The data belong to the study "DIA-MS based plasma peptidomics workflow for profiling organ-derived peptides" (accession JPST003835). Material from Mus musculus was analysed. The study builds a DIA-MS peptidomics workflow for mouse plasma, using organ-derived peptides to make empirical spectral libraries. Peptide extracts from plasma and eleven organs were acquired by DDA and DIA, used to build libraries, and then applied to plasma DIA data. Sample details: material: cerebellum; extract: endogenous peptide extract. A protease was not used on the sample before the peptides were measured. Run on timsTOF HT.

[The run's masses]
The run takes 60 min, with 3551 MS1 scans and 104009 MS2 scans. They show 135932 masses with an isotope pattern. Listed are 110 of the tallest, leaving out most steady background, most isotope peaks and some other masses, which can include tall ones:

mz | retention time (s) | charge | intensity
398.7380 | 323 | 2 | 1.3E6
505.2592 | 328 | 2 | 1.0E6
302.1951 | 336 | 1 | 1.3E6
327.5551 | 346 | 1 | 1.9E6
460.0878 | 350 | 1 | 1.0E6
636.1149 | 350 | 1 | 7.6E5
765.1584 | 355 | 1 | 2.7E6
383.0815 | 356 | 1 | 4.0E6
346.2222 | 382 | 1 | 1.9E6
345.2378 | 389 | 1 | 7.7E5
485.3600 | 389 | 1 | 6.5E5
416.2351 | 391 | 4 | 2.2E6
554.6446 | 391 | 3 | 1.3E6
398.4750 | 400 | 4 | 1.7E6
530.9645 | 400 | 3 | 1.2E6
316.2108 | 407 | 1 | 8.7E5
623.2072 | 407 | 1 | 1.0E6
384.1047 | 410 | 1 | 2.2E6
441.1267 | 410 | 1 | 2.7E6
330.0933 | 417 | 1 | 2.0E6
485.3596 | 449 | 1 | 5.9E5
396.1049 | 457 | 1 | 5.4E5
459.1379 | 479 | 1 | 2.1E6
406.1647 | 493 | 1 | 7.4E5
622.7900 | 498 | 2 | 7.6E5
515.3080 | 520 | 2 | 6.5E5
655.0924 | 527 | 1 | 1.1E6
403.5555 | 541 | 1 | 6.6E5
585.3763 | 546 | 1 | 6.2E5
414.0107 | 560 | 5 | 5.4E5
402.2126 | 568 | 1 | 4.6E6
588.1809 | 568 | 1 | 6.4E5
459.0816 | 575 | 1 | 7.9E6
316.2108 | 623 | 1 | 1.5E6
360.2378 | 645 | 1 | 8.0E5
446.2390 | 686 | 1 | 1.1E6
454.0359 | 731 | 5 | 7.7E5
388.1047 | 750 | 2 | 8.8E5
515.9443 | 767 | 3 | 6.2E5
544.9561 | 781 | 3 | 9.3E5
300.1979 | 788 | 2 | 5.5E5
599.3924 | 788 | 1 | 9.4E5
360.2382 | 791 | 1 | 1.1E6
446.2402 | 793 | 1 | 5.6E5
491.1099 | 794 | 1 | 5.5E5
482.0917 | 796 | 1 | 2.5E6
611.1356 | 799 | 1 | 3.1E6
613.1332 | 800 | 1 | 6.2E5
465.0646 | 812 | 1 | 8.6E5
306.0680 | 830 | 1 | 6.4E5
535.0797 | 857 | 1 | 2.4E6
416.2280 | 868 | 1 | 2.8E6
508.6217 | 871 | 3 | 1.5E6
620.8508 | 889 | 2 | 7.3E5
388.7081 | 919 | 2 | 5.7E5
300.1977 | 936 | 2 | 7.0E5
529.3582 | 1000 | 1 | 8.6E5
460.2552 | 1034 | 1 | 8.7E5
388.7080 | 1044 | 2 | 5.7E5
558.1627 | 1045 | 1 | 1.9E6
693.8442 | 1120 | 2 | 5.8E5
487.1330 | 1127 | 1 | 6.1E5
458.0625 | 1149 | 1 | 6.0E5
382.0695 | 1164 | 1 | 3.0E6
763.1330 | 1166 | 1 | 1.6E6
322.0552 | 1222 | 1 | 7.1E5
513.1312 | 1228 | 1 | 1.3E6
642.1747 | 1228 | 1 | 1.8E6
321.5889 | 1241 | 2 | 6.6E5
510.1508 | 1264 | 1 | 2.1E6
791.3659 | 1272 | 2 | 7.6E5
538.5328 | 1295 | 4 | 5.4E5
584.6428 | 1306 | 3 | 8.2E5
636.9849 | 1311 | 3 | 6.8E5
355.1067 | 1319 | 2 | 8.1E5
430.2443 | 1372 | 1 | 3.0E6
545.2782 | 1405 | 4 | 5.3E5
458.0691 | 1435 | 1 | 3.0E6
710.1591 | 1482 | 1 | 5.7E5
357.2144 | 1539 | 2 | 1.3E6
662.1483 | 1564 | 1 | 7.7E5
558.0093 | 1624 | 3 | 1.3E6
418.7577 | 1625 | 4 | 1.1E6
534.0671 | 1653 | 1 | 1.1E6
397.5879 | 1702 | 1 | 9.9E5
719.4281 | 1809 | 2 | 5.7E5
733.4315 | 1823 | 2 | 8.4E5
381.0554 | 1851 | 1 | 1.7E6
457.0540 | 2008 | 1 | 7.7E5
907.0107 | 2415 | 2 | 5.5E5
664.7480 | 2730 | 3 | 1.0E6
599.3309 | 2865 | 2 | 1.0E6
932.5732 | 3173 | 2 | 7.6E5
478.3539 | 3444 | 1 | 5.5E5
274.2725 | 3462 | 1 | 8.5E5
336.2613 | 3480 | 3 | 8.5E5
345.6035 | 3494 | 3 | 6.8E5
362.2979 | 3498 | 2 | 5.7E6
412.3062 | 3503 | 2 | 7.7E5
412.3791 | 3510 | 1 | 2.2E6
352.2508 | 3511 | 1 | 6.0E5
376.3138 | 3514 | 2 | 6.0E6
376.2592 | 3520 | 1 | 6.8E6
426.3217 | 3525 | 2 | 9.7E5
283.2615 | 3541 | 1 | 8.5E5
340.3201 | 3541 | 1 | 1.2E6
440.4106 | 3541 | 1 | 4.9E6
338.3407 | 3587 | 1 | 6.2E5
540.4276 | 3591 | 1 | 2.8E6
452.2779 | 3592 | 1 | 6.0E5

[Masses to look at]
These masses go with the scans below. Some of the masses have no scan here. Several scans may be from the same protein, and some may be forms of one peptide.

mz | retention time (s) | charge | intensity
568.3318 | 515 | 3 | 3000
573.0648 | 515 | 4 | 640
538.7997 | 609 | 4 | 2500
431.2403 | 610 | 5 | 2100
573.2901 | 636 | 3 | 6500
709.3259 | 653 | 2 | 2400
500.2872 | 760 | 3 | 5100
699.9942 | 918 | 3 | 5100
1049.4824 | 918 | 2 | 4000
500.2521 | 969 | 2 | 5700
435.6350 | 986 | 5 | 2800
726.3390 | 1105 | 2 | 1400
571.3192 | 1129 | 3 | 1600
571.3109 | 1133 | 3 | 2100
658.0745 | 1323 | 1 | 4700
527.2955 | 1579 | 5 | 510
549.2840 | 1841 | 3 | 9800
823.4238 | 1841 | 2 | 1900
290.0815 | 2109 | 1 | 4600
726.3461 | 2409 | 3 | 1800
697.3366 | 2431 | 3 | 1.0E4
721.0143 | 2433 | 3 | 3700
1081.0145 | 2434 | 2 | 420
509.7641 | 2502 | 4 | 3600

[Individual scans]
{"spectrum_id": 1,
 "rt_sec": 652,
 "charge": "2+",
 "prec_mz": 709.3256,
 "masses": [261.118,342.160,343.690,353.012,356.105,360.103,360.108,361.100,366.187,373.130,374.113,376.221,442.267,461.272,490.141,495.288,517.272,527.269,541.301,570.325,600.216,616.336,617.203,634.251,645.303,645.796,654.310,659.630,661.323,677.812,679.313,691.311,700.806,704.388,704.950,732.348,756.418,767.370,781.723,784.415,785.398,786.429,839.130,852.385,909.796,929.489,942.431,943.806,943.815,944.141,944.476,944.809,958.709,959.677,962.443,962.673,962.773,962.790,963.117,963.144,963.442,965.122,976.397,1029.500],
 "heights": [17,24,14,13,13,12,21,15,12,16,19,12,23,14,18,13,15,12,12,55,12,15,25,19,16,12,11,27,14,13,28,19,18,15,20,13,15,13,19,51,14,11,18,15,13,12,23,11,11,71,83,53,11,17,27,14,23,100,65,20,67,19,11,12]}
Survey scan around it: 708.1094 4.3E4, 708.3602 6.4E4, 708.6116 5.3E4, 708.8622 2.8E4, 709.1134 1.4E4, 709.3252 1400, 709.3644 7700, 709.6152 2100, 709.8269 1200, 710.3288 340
Putative peptide: KEALQDVEDENQ
Chance of being right: 90%
Peak labels: y2 = 261.118, y3-NH3 = 373.130, b4 = 442.267, b5 = 570.325, y5-NH3 = 617.203, prec-NH3^2 = 700.806, b7 = 784.415, y8 = 976.397

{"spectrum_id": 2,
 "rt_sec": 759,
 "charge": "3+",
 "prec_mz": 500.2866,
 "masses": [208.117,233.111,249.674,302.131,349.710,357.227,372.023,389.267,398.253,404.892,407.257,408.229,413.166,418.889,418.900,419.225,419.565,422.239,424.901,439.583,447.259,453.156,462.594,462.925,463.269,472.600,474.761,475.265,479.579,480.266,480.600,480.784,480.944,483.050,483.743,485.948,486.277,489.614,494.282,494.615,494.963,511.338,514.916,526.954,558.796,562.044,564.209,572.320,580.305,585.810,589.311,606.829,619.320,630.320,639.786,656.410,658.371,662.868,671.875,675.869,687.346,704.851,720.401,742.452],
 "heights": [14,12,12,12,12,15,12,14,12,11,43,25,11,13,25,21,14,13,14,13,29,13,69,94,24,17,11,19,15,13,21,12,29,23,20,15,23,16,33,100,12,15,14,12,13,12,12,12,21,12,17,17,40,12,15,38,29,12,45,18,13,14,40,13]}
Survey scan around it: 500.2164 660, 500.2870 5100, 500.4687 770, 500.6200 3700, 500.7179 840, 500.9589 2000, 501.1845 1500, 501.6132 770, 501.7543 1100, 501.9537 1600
Putative peptide: RTVTNDRSAPRIL
Chance of being right: 99%
Peak labels: y4^2 = 249.674, b3 = 357.227, y7-NH3^2 = 398.253, prec-H2O^3 = 494.282, prec-NH3^3 = 494.615, b5 = 572.320, b11-NH3^2 = 619.320, y6 = 656.410, y12-H2O^2 = 662.868, y12^2 = 671.875, b12-NH3^2 = 675.869, b6 = 687.346

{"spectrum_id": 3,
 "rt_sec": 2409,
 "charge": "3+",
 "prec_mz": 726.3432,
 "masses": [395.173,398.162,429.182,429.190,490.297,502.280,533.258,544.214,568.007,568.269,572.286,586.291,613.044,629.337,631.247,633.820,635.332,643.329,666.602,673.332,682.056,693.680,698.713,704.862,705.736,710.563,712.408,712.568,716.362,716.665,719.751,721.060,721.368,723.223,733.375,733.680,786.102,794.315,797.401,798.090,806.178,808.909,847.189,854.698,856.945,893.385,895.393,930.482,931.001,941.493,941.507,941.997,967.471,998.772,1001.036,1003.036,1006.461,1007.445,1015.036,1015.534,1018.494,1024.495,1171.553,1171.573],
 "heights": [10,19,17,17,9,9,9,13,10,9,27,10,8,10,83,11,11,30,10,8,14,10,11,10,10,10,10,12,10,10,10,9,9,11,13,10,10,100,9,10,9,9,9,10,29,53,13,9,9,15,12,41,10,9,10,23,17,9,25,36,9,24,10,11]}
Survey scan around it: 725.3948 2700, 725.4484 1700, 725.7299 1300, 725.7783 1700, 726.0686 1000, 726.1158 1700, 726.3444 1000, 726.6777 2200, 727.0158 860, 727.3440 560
Putative peptide: SIKTDSTFSGFLVYSDWHS
Chance of being right: 99%
Peak labels: y3 = 429.190, y4 = 544.214, y9-H2O^2 = 568.269, b11^2 = 586.291, y5 = 631.247, b12-H2O^2 = 633.820, b7 = 733.375, y6 = 794.315, b15-NH3^2 = 808.909, y7 = 893.385, b9 = 967.471, y8 = 1006.461, b10 = 1024.495, b11 = 1171.573

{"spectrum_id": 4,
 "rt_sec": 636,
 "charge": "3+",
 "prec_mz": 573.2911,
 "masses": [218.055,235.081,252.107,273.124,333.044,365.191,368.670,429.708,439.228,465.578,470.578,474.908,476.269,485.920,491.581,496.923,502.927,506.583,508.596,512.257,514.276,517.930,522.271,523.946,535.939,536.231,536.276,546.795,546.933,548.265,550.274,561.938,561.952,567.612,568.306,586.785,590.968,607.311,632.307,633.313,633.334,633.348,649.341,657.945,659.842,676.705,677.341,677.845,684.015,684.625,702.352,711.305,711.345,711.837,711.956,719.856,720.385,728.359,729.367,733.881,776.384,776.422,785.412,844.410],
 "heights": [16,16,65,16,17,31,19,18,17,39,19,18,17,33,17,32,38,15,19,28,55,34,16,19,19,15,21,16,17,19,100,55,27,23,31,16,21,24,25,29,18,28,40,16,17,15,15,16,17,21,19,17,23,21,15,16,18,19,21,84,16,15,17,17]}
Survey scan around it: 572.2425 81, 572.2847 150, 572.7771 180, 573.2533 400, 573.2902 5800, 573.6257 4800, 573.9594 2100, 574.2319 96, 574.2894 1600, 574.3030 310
Putative peptide: NHLANVANNHKQNLM
Chance of being right: 99%
Peak labels: b2-NH3 = 235.081, b2 = 252.107, b3 = 365.191, b5 = 550.274, prec-NH3^3 = 567.612, b11^2 = 607.311, b6-NH3 = 632.307, y11-NH3^2 = 633.313, y5 = 633.334, b6 = 649.341, y12^2 = 677.341, y12^2 M+1 = 677.845, b13-NH3^2 = 719.856, b7 = 720.385, b13^2 = 728.359, y13^2 = 733.881, b14-NH3^2 = 776.384

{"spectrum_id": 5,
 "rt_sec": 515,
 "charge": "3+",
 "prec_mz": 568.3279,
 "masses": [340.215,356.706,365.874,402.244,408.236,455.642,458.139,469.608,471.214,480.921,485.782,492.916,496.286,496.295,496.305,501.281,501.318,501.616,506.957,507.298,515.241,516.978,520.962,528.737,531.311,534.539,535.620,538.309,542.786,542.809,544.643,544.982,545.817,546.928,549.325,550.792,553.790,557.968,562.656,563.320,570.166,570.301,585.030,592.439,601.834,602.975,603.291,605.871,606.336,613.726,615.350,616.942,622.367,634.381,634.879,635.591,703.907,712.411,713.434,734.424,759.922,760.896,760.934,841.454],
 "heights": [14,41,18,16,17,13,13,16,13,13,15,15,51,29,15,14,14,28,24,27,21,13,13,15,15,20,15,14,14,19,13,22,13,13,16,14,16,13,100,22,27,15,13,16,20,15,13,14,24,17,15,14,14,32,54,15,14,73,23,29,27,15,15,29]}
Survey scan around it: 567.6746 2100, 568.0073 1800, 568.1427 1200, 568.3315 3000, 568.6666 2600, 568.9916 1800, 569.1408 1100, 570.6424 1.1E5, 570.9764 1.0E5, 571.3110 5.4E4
Putative peptide: ALNHGLKKEPNVARVG
Chance of being right: 99%
Peak labels: y7^2 = 356.706, y4 = 402.244, b9^2 = 496.286, y5 = 501.318, y14^3 = 506.957, internal PNVAR = 538.309, y10^2 = 549.325, prec-NH3^3 = 562.656, b11^2 = 601.834, y11^2 = 605.871, b6 = 606.336, y6 = 615.350, y12^2 = 634.381, y7 = 712.411, b7 = 734.424, y14^2 = 759.922, y8 = 841.454

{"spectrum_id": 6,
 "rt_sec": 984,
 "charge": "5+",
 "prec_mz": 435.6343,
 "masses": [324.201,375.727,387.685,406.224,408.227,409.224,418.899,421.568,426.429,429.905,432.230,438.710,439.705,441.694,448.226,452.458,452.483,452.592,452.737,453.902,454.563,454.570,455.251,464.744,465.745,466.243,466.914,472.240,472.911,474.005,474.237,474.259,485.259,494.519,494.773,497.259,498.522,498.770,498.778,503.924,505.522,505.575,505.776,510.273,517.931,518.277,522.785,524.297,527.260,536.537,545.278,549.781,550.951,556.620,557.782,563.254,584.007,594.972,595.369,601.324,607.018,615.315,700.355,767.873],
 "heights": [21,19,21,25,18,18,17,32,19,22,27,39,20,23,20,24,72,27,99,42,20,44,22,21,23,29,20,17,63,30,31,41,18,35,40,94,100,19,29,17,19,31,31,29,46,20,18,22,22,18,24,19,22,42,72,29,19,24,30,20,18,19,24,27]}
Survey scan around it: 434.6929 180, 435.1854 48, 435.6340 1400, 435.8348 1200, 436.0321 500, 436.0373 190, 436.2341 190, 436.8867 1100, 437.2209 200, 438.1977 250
Putative peptide: MRSRSNSGVRLDGYARLVH
Chance of being right: 90%
Peak labels: y7^2 = 408.227, prec-NH3^5 = 432.230, b8^2 = 438.710, y12^3 = 452.592, b12^3 = 453.902, y8^2 = 465.745, b13^3 = 472.911, b14^3 = 527.260, b15^3 = 550.951, b10-NH3^2 = 557.782, y5 = 595.369, b13-NH3^2 = 700.355

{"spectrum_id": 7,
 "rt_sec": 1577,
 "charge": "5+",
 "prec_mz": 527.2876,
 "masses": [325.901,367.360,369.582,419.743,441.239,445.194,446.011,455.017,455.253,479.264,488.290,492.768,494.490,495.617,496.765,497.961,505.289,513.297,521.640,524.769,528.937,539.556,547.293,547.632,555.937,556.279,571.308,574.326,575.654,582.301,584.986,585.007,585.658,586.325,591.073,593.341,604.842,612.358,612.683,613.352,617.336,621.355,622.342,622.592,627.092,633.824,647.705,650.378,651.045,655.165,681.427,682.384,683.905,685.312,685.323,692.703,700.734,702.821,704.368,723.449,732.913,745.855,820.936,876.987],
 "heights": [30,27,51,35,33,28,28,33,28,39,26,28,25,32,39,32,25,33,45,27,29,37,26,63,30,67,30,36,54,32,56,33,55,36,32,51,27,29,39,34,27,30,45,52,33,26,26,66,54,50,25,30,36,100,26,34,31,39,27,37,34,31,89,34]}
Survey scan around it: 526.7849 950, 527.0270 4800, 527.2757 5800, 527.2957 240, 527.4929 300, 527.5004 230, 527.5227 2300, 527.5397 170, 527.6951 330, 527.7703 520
Putative peptide: none found

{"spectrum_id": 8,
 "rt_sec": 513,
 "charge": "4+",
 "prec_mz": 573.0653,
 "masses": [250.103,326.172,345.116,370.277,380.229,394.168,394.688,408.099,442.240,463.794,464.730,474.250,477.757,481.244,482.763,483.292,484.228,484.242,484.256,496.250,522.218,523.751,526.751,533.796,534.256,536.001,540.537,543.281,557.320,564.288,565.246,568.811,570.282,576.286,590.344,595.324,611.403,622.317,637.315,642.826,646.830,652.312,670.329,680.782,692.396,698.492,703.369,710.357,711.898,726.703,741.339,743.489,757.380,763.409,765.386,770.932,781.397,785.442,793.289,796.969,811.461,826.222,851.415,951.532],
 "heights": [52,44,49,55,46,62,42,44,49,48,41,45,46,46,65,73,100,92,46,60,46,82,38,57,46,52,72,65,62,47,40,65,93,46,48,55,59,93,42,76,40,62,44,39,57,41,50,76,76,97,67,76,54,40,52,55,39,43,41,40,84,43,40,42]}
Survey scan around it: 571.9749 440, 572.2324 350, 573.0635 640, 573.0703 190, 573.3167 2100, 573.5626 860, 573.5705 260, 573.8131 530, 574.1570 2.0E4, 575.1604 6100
Putative peptide: HQAFPAPKSEPTQQPEKKKI
Chance of being right: 90%
Peak labels: y3-H2O = 370.277, b9^2 = 482.763, b4 = 484.228, prec-NH3^4 = 568.811, y10-NH3^2 = 590.344, b12-H2O^2 = 637.315, b6 = 652.312, b13^2 = 710.357, b14-H2O^2 = 765.386, y13^2 = 770.932

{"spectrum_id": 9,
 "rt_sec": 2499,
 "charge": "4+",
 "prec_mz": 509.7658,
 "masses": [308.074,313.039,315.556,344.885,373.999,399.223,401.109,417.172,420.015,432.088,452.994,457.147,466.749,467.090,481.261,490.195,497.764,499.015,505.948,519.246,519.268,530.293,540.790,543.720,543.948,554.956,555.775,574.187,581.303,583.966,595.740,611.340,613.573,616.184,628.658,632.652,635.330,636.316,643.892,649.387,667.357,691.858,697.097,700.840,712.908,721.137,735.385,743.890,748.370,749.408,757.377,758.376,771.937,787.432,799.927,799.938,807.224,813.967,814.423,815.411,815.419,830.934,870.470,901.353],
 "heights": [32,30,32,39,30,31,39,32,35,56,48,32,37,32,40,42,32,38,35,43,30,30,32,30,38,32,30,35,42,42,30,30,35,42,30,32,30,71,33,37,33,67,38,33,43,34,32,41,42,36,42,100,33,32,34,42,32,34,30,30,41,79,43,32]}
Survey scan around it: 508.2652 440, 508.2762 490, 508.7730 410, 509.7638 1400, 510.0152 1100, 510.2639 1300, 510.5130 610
Putative peptide: not identified

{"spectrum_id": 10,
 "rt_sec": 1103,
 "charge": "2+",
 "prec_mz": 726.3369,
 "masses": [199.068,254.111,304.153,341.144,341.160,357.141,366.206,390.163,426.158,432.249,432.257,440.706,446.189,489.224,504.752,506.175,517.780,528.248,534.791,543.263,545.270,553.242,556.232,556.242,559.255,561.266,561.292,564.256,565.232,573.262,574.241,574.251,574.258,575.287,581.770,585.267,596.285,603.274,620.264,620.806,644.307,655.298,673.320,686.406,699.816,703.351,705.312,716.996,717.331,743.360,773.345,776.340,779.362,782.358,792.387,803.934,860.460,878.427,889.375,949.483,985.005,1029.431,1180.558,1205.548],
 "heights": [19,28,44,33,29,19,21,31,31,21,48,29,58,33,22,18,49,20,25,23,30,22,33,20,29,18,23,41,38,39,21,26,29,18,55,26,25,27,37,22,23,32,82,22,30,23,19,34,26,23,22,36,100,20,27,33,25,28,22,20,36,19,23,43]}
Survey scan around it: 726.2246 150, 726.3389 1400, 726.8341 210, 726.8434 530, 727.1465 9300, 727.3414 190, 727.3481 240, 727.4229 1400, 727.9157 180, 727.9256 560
Putative peptide: [Acetyl]-AASSSQVSEMKGVE
Chance of being right: 99%
Peak labels: b3-H2O = 254.111, y3 = 304.153, b4-H2O = 341.144, internal SSSQ = 390.163, y4 = 432.249, b5 = 446.189, y5-H2O = 545.270, b6-H2O = 556.232, b6 = 574.251, y11-H2O^2 = 581.770, b12^2 = 603.274, b13-NH3^2 = 644.307, b7-H2O = 655.298, b7 = 673.320, prec-H2O^2 = 717.331, y7 = 779.362, y8 = 878.427, b9 = 889.375, y11 = 1180.558, b12 = 1205.548

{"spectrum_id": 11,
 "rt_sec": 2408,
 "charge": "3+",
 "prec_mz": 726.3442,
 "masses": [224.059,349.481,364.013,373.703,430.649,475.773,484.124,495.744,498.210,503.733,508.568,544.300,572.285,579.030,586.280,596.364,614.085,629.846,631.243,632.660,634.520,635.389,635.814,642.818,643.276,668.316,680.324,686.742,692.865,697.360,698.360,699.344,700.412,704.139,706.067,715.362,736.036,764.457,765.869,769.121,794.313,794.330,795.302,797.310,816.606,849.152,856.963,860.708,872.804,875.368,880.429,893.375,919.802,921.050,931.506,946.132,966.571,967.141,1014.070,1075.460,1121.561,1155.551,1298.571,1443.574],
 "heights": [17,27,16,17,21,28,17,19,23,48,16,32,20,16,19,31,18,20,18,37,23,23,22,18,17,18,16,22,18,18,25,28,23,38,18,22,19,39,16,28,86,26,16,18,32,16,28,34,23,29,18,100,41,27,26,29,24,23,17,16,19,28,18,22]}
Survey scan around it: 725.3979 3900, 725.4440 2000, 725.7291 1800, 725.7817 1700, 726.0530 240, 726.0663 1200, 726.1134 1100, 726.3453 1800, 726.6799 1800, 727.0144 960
The same precursor as scan 3 and at about the same time. The peaks in common include scan 3's b11^2, y5, y6 and y7.
Putative peptide: SIKTDSTFSGFLVYSDWHS
Chance of being right: 90%
Peak labels: y8^2 = 503.733, b11^2 = 586.280, y5 = 631.243, b12^2 = 642.818, b7-H2O = 715.362, y6 = 794.313, y7-H2O = 875.368, b8 = 880.429, y7 = 893.375

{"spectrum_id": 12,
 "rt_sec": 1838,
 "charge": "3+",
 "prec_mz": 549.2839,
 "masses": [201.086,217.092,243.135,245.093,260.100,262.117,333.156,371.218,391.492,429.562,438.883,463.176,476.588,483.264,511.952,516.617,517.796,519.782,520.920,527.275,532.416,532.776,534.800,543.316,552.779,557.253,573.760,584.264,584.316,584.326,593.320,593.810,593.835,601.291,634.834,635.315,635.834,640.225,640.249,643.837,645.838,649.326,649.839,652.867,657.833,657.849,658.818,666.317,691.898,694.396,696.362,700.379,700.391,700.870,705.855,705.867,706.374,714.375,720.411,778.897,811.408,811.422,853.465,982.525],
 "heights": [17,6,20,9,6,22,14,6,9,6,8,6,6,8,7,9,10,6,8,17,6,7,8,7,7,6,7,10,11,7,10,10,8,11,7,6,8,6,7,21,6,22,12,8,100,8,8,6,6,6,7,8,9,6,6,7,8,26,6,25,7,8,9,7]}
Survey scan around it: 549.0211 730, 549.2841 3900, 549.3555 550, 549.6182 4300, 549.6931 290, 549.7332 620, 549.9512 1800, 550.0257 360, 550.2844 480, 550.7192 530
Putative peptide: FNAGGHKVGLGFELEA
Chance of being right: 99%
Peak labels: y2-H2O = 201.086, internal EL = 243.135, b2-NH3 = 245.093, b2 = 262.117, b3 = 333.156, b11^2 = 519.782, b6 = 584.264, b12^2 = 593.320, b13-NH3^2 = 649.326, b13^2 = 657.833, b14-NH3^2 = 705.867, b14-NH3^2 M+1 = 706.374, b14^2 = 714.375, b15^2 = 778.897, b8 = 811.422

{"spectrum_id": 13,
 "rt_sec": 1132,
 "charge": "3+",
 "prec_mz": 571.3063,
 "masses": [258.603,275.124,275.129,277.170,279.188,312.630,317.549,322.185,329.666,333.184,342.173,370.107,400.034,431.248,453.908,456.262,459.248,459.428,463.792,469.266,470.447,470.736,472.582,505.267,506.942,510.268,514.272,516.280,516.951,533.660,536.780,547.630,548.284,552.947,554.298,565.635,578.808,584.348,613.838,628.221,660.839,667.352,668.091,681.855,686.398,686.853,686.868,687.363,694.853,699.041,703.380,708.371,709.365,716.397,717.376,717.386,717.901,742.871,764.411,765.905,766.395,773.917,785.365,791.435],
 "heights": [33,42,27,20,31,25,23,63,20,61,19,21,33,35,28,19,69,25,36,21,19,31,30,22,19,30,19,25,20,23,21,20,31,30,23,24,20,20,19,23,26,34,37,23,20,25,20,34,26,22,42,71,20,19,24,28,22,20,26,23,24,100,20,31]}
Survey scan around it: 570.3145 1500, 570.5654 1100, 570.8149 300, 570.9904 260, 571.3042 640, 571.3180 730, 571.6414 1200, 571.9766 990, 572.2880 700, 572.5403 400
Putative peptide: AIHHPHDLARPSTLF
Chance of being right: 90%
Peak labels: b3 = 322.185, a4 = 431.248, b4 = 459.248, y14^3 = 547.630, prec-NH3^3 = 565.635, y10^2 = 578.808, y12-H2O^2 = 686.853, y12-NH3^2 = 687.363, y6-NH3 = 703.380, b13-H2O^2 = 708.371, b13^2 = 717.376, b14^2 = 773.917, y7 = 791.435

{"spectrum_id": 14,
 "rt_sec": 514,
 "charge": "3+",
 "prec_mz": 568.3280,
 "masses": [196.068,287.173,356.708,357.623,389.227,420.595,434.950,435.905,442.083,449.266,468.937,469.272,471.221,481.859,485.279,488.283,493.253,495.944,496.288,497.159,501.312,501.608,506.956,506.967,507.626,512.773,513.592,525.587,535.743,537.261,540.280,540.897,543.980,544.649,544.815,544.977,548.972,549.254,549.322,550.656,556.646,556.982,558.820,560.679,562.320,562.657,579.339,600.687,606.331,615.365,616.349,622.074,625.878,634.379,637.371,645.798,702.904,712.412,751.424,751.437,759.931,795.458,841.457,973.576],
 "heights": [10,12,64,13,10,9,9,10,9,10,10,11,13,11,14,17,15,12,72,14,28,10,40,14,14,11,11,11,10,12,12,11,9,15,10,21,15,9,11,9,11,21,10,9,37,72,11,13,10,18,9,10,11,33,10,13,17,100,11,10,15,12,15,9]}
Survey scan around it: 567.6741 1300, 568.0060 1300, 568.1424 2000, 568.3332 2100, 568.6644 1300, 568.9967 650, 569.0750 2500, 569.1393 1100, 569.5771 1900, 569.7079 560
The same precursor as scan 5 and at about the same time. The peaks in common include that scan's y6, y7, y7^2, y8, y10^2, y12^2, y14^2 and y14^3.
Putative peptide: ALNHGLKKEPNVARVG
Chance of being right: 99%
Peak labels: y7^2 = 356.708, y9^2 = 485.279, b5 = 493.253, b9^2 = 496.288, y5 = 501.312, y14^3 = 506.956, y15^3 = 544.649, b10^2 = 544.815, y10^2 = 549.322, prec-H2O^3 = 562.320, prec-NH3^3 = 562.657, b6 = 606.331, y6 = 615.365, y12^2 = 634.379, y13^2 = 702.904, y7 = 712.412, y14-NH3^2 = 751.424, y14^2 = 759.931, y8 = 841.457

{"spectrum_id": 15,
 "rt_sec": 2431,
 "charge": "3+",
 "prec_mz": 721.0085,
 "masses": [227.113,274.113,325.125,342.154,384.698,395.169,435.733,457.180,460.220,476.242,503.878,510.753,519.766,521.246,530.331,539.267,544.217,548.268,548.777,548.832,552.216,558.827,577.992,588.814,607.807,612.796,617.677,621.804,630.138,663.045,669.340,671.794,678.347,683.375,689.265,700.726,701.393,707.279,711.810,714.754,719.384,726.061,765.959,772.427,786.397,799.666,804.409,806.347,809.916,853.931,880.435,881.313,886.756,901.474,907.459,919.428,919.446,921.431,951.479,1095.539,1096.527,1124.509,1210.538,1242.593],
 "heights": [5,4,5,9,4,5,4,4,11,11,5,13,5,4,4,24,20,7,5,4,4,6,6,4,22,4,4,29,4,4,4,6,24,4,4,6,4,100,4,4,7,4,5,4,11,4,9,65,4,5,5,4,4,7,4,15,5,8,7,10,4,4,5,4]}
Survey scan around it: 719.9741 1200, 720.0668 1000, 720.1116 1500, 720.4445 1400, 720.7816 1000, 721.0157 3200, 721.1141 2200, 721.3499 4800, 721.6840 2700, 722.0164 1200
Putative peptide: ASIKTDSTFSGFLVYSDWH
Chance of being right: 90%
Peak labels: y2 = 342.154, y3 = 457.180, y7^2 = 460.220, b9^2 = 476.242, b10-H2O^2 = 510.753, b10^2 = 519.766, b11-H2O^2 = 539.267, y4 = 544.217, b11^2 = 548.268, b12-H2O^2 = 612.796, b12^2 = 621.804, b13-H2O^2 = 669.340, b13^2 = 678.347, y5-H2O = 689.265, y5 = 707.279, b8-H2O = 786.397, b8 = 804.409, y6 = 806.347, y7 = 919.428, b9 = 951.479, b11 = 1095.539, y10 = 1210.538, b12 = 1242.593

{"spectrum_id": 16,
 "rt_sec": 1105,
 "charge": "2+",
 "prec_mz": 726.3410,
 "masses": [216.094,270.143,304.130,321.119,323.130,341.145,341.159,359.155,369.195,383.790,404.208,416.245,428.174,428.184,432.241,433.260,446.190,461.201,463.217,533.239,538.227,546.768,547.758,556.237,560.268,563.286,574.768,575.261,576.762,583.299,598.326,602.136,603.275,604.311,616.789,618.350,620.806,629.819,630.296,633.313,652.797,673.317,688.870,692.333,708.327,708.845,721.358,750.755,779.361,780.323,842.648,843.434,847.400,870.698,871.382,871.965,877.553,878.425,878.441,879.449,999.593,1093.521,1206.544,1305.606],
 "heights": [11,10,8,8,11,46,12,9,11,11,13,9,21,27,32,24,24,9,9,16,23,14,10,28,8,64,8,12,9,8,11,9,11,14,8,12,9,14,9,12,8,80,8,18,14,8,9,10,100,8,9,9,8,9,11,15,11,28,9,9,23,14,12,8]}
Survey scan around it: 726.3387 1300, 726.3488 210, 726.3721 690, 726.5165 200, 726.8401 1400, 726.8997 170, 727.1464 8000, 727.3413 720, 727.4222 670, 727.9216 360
Same precursor as scan 10 and at about the same time. Shared peaks include scan 10's b5, b7, b12^2, y4, y7 and y8.
Putative peptide: [Acetyl]-AASSSQVSEMKGVE
Chance of being right: 99%
Peak labels: b4-H2O = 341.145, b4 = 359.155, b5-H2O = 428.174, y4 = 432.241, b5 = 446.190, b6-H2O = 556.237, y5 = 563.286, b11^2 = 574.768, b12^2 = 603.275, b7 = 673.317, y6 = 692.333, y7 = 779.361, b9-H2O = 871.382, y8 = 878.425, y10 = 1093.521

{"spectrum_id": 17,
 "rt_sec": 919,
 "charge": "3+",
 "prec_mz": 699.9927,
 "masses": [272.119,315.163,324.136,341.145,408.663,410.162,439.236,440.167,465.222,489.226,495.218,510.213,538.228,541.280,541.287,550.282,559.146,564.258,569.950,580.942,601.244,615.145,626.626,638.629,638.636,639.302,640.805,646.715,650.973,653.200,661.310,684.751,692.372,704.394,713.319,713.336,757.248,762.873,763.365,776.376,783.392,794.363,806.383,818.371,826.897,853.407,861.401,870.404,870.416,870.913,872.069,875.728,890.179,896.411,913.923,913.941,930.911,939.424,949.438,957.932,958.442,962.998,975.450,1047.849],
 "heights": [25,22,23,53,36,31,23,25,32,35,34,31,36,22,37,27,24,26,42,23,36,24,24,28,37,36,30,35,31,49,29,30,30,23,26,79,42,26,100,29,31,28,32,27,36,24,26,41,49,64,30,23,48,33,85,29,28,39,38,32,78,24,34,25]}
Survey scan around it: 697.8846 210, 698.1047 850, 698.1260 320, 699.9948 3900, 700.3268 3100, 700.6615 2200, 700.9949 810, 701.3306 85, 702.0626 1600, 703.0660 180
Putative peptide: [Acetyl]-AASSSQVSEMKGVEDSSKTQ
Chance of being right: 90%
Peak labels: b3 = 272.119, b4-H2O = 341.145, y5 = 550.282, y18^3 = 638.636, y12-NH3^2 = 661.310, y13^2 = 713.336, y14^2 = 762.873, y7 = 794.363, b16^2 = 818.371, y15^2 = 826.897, y16-H2O^2 = 861.401, y16^2 = 870.404, y16^2 M+1 = 870.913, y17^2 = 913.923

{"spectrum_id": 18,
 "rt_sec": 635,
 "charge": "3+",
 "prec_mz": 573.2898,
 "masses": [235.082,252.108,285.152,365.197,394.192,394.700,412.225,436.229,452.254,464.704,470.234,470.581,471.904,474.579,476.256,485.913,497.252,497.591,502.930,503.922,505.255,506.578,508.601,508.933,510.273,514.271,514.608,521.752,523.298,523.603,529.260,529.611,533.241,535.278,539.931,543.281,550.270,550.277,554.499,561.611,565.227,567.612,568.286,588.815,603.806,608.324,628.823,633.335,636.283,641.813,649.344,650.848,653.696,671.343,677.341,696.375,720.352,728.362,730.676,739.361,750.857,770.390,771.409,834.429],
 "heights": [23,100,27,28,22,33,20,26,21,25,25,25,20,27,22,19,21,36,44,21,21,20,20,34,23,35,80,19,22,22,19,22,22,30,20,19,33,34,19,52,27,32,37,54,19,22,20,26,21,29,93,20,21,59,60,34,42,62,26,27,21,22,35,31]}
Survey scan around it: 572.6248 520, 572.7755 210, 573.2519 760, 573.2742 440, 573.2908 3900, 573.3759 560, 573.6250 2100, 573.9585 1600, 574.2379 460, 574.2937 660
Same precursor as scan 4 and at about the same time. Recurring here: scan 4's b2, b3, b5, b6, b13^2, y5 and y12^2.
Putative peptide: NHLANVANNHKQNLM
Chance of being right: 99%
Peak labels: b2-NH3 = 235.082, b2 = 252.108, b3 = 365.197, b4 = 436.229, b5-NH3 = 533.241, y14^3 = 535.278, b5 = 550.270, prec-NH3^3 = 567.612, y5 = 633.335, y11^2 = 641.813, b6 = 649.344, b12^2 = 671.343, y12^2 = 677.341, b13^2 = 728.362, y6 = 770.390, b8 = 834.429

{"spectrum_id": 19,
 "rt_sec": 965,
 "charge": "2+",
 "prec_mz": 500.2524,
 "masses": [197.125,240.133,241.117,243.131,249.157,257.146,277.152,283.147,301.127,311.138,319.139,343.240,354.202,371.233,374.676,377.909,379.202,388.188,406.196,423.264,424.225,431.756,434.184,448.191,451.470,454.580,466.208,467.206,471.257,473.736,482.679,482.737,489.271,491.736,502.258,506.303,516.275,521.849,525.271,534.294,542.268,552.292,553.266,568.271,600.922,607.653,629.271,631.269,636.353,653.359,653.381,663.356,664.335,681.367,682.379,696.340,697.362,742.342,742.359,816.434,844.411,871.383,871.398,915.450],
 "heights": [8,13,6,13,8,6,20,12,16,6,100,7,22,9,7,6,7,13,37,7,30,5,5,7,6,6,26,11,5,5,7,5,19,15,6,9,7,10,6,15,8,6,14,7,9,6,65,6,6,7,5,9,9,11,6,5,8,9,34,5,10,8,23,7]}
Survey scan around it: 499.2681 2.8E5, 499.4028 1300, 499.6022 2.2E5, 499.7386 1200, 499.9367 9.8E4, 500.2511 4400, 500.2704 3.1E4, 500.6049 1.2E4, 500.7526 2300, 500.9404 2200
Putative peptide: KELYFYH
Chance of being right: 90%
Peak labels: b2-H2O = 240.133, b2-NH3 = 241.117, internal LY-CO = 249.157, internal LY = 277.152, internal YF-CO = 283.147, y2-H2O = 301.127, internal YF = 311.138, y2 = 319.139, a3 = 343.240, b3-NH3 = 354.202, b3 = 371.233, internal ELY-H2O = 388.188, internal ELY = 406.196, internal LYF = 424.225, y3 = 466.208, prec-NH3^2 = 491.736, b4-H2O = 516.275, b4 = 534.294, internal ELYF = 553.266, y4 = 629.271, b5-H2O = 663.356, b5-NH3 = 664.335, b5 = 681.367, y5 = 742.359, a6 = 816.434, b6 = 844.411, y6 = 871.398

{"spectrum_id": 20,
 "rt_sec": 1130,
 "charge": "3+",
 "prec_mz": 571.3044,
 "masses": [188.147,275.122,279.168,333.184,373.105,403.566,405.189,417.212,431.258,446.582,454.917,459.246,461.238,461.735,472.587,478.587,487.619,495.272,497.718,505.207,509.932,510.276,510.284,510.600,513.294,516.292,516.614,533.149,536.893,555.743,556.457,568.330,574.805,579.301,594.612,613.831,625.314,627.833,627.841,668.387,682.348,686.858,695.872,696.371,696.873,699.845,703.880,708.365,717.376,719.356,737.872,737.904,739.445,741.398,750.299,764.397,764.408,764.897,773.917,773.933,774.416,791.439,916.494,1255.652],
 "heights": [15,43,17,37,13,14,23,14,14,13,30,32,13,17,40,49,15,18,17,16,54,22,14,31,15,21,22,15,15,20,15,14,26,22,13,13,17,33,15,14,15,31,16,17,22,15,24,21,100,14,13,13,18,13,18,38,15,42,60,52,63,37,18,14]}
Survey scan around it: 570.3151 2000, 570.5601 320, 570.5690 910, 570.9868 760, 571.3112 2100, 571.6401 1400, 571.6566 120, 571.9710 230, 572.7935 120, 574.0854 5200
Same precursor as scan 13 and at about the same time. The peaks in common include that scan's b4, b13^2, b14^2 and y7.
Putative peptide: AIHHPHDLARPSTLF
Chance of being right: 99%
Peak labels: y2 = 279.168, b4 = 459.246, b8^2 = 461.238, y13^3 = 509.932, y9^2 = 510.276, b10^2 = 574.805, y12-H2O^2 = 686.858, y12^2 = 695.872, y12^2 M+1 = 696.371, y12^2 M+2 = 696.873, b13-H2O^2 = 708.365, b13^2 = 717.376, y13^2 = 764.397, b14-H2O^2 = 764.897, b14^2 = 773.917, y7-NH3 = 774.416, y7 = 791.439

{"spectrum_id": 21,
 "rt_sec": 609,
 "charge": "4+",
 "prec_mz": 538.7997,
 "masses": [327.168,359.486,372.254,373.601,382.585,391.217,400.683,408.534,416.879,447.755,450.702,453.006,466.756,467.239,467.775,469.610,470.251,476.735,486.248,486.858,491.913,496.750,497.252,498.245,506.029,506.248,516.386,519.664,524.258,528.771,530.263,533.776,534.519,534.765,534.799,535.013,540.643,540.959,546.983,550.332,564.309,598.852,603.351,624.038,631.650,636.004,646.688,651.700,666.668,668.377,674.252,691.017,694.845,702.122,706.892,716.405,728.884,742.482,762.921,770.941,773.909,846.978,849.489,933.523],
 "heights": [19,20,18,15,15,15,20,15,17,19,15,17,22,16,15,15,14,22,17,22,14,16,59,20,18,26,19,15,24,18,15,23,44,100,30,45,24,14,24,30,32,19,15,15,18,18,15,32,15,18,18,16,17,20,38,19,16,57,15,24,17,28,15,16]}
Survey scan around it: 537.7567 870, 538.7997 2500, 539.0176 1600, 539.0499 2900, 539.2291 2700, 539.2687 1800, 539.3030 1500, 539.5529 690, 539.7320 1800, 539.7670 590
Putative peptide: QAFPAPKSEPTQQPEKKKI
Chance of being right: 90%
Peak labels: b5-H2O = 497.252, y4 = 516.386, y9^2 = 550.332, y10^2 = 598.852, y17^3 = 651.700, y12^2 = 706.892, y6 = 742.482, y13^2 = 770.941

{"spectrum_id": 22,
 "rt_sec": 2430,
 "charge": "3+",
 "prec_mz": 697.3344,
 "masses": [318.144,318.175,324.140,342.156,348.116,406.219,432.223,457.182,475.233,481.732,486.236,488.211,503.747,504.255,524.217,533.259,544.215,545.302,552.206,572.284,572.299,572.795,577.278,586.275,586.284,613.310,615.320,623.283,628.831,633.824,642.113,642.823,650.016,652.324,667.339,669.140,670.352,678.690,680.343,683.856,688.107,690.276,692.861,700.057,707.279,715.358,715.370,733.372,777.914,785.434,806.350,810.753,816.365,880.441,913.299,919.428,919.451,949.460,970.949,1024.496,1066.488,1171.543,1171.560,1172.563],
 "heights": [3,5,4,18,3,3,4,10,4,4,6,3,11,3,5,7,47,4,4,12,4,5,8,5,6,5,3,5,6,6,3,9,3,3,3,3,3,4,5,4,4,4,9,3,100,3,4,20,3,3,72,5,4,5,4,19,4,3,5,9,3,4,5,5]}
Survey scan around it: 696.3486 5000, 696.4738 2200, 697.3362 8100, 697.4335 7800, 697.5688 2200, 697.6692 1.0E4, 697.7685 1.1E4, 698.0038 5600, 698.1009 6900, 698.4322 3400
Relative to scan 15, this peptide measures about 71.02 Da lighter. The peaks in common include that scan's y2, y3, y4, y5, y6 and y7. Moved by the same mass, divided by the ion's charge: that scan's b8 to 733.372 (b7 here), b9 to 880.441 (b8 here), b11 to 1024.496 (b10 here), b12 to 1171.560 (b11 here), b12^2 to 586.284 (b11^2 here).
Putative peptide: SIKTDSTFSGFLVYSDWH
Chance of being right: 99%
Peak labels: y2 = 342.156, y3 = 457.182, b9-H2O^2 = 475.233, b10-H2O^2 = 503.747, y4 = 544.215, internal YSDW = 552.206, b11-H2O^2 = 577.278, b11^2 = 586.284, b12-H2O^2 = 633.824, b12^2 = 642.823, b13-NH3^2 = 683.856, y5 = 707.279, b7-H2O = 715.358, b7 = 733.372, y6 = 806.350, b8 = 880.441, y7 = 919.428, b9-H2O = 949.460, b10 = 1024.496, y8 = 1066.488, b11 = 1171.560, b11 M+1 = 1172.563

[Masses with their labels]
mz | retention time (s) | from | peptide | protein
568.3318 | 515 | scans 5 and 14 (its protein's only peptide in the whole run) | ALNHGLKKEPNVARVG | Smpd1 (rests on one peptide)
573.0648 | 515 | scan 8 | HQAFPAPKSEPTQQPEKKKI | Atl1
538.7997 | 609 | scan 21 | QAFPAPKSEPTQQPEKKKI | Atl1
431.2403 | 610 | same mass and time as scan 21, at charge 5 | QAFPAPKSEPTQQPEKKKI | Atl1
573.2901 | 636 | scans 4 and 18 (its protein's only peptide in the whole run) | NHLANVANNHKQNLM | Arhgap26 (rests on one peptide)
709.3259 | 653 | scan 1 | KEALQDVEDENQ | Ywhae
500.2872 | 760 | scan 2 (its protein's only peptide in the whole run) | RTVTNDRSAPRIL | Mtss2 (rests on one peptide)
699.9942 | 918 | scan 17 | [Acetyl]-AASSSQVSEMKGVEDSSKTQ | Prrt2
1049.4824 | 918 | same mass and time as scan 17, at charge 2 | [Acetyl]-AASSSQVSEMKGVEDSSKTQ | Prrt2
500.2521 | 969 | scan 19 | KELYFYH | -
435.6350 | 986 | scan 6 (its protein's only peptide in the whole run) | MRSRSNSGVRLDGYARLVH | Phka1 (rests on one peptide)
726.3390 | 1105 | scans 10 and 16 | [Acetyl]-AASSSQVSEMKGVE | Prrt2
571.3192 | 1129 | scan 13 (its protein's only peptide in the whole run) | AIHHPHDLARPSTLF | Auts2 (rests on one peptide)
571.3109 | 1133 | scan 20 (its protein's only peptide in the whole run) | AIHHPHDLARPSTLF | Auts2 (rests on one peptide)
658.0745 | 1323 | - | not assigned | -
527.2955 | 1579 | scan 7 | not assigned | -
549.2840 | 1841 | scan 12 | FNAGGHKVGLGFELEA | Vdac3
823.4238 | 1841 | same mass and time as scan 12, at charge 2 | FNAGGHKVGLGFELEA | Vdac3
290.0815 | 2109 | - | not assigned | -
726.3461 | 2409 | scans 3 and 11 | SIKTDSTFSGFLVYSDWHS | C1qtnf5
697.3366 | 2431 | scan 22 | SIKTDSTFSGFLVYSDWH | C1qtnf5
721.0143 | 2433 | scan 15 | ASIKTDSTFSGFLVYSDWH | C1qtnf5
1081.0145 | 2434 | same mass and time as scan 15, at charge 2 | ASIKTDSTFSGFLVYSDWH | C1qtnf5
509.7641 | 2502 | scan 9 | not assigned | -

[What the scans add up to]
- Scans 3, 11, 15 and 22: 3 peptides of Complement C1q tumor necrosis factor-related protein 5 (C1qtnf5, Q8K479). These scans cover residues 219-238 of its 243 residues.
- Scans 8 and 21: 2 peptides of Atlastin-1 (Atl1, Q8BH66). These scans cover residues 539-558 of its 558 residues.
- Scans 10, 16 and 17: 2 peptides of Proline-rich transmembrane protein 2 (Prrt2, E9PUL5). These scans cover residues 2-21 of its 346 residues.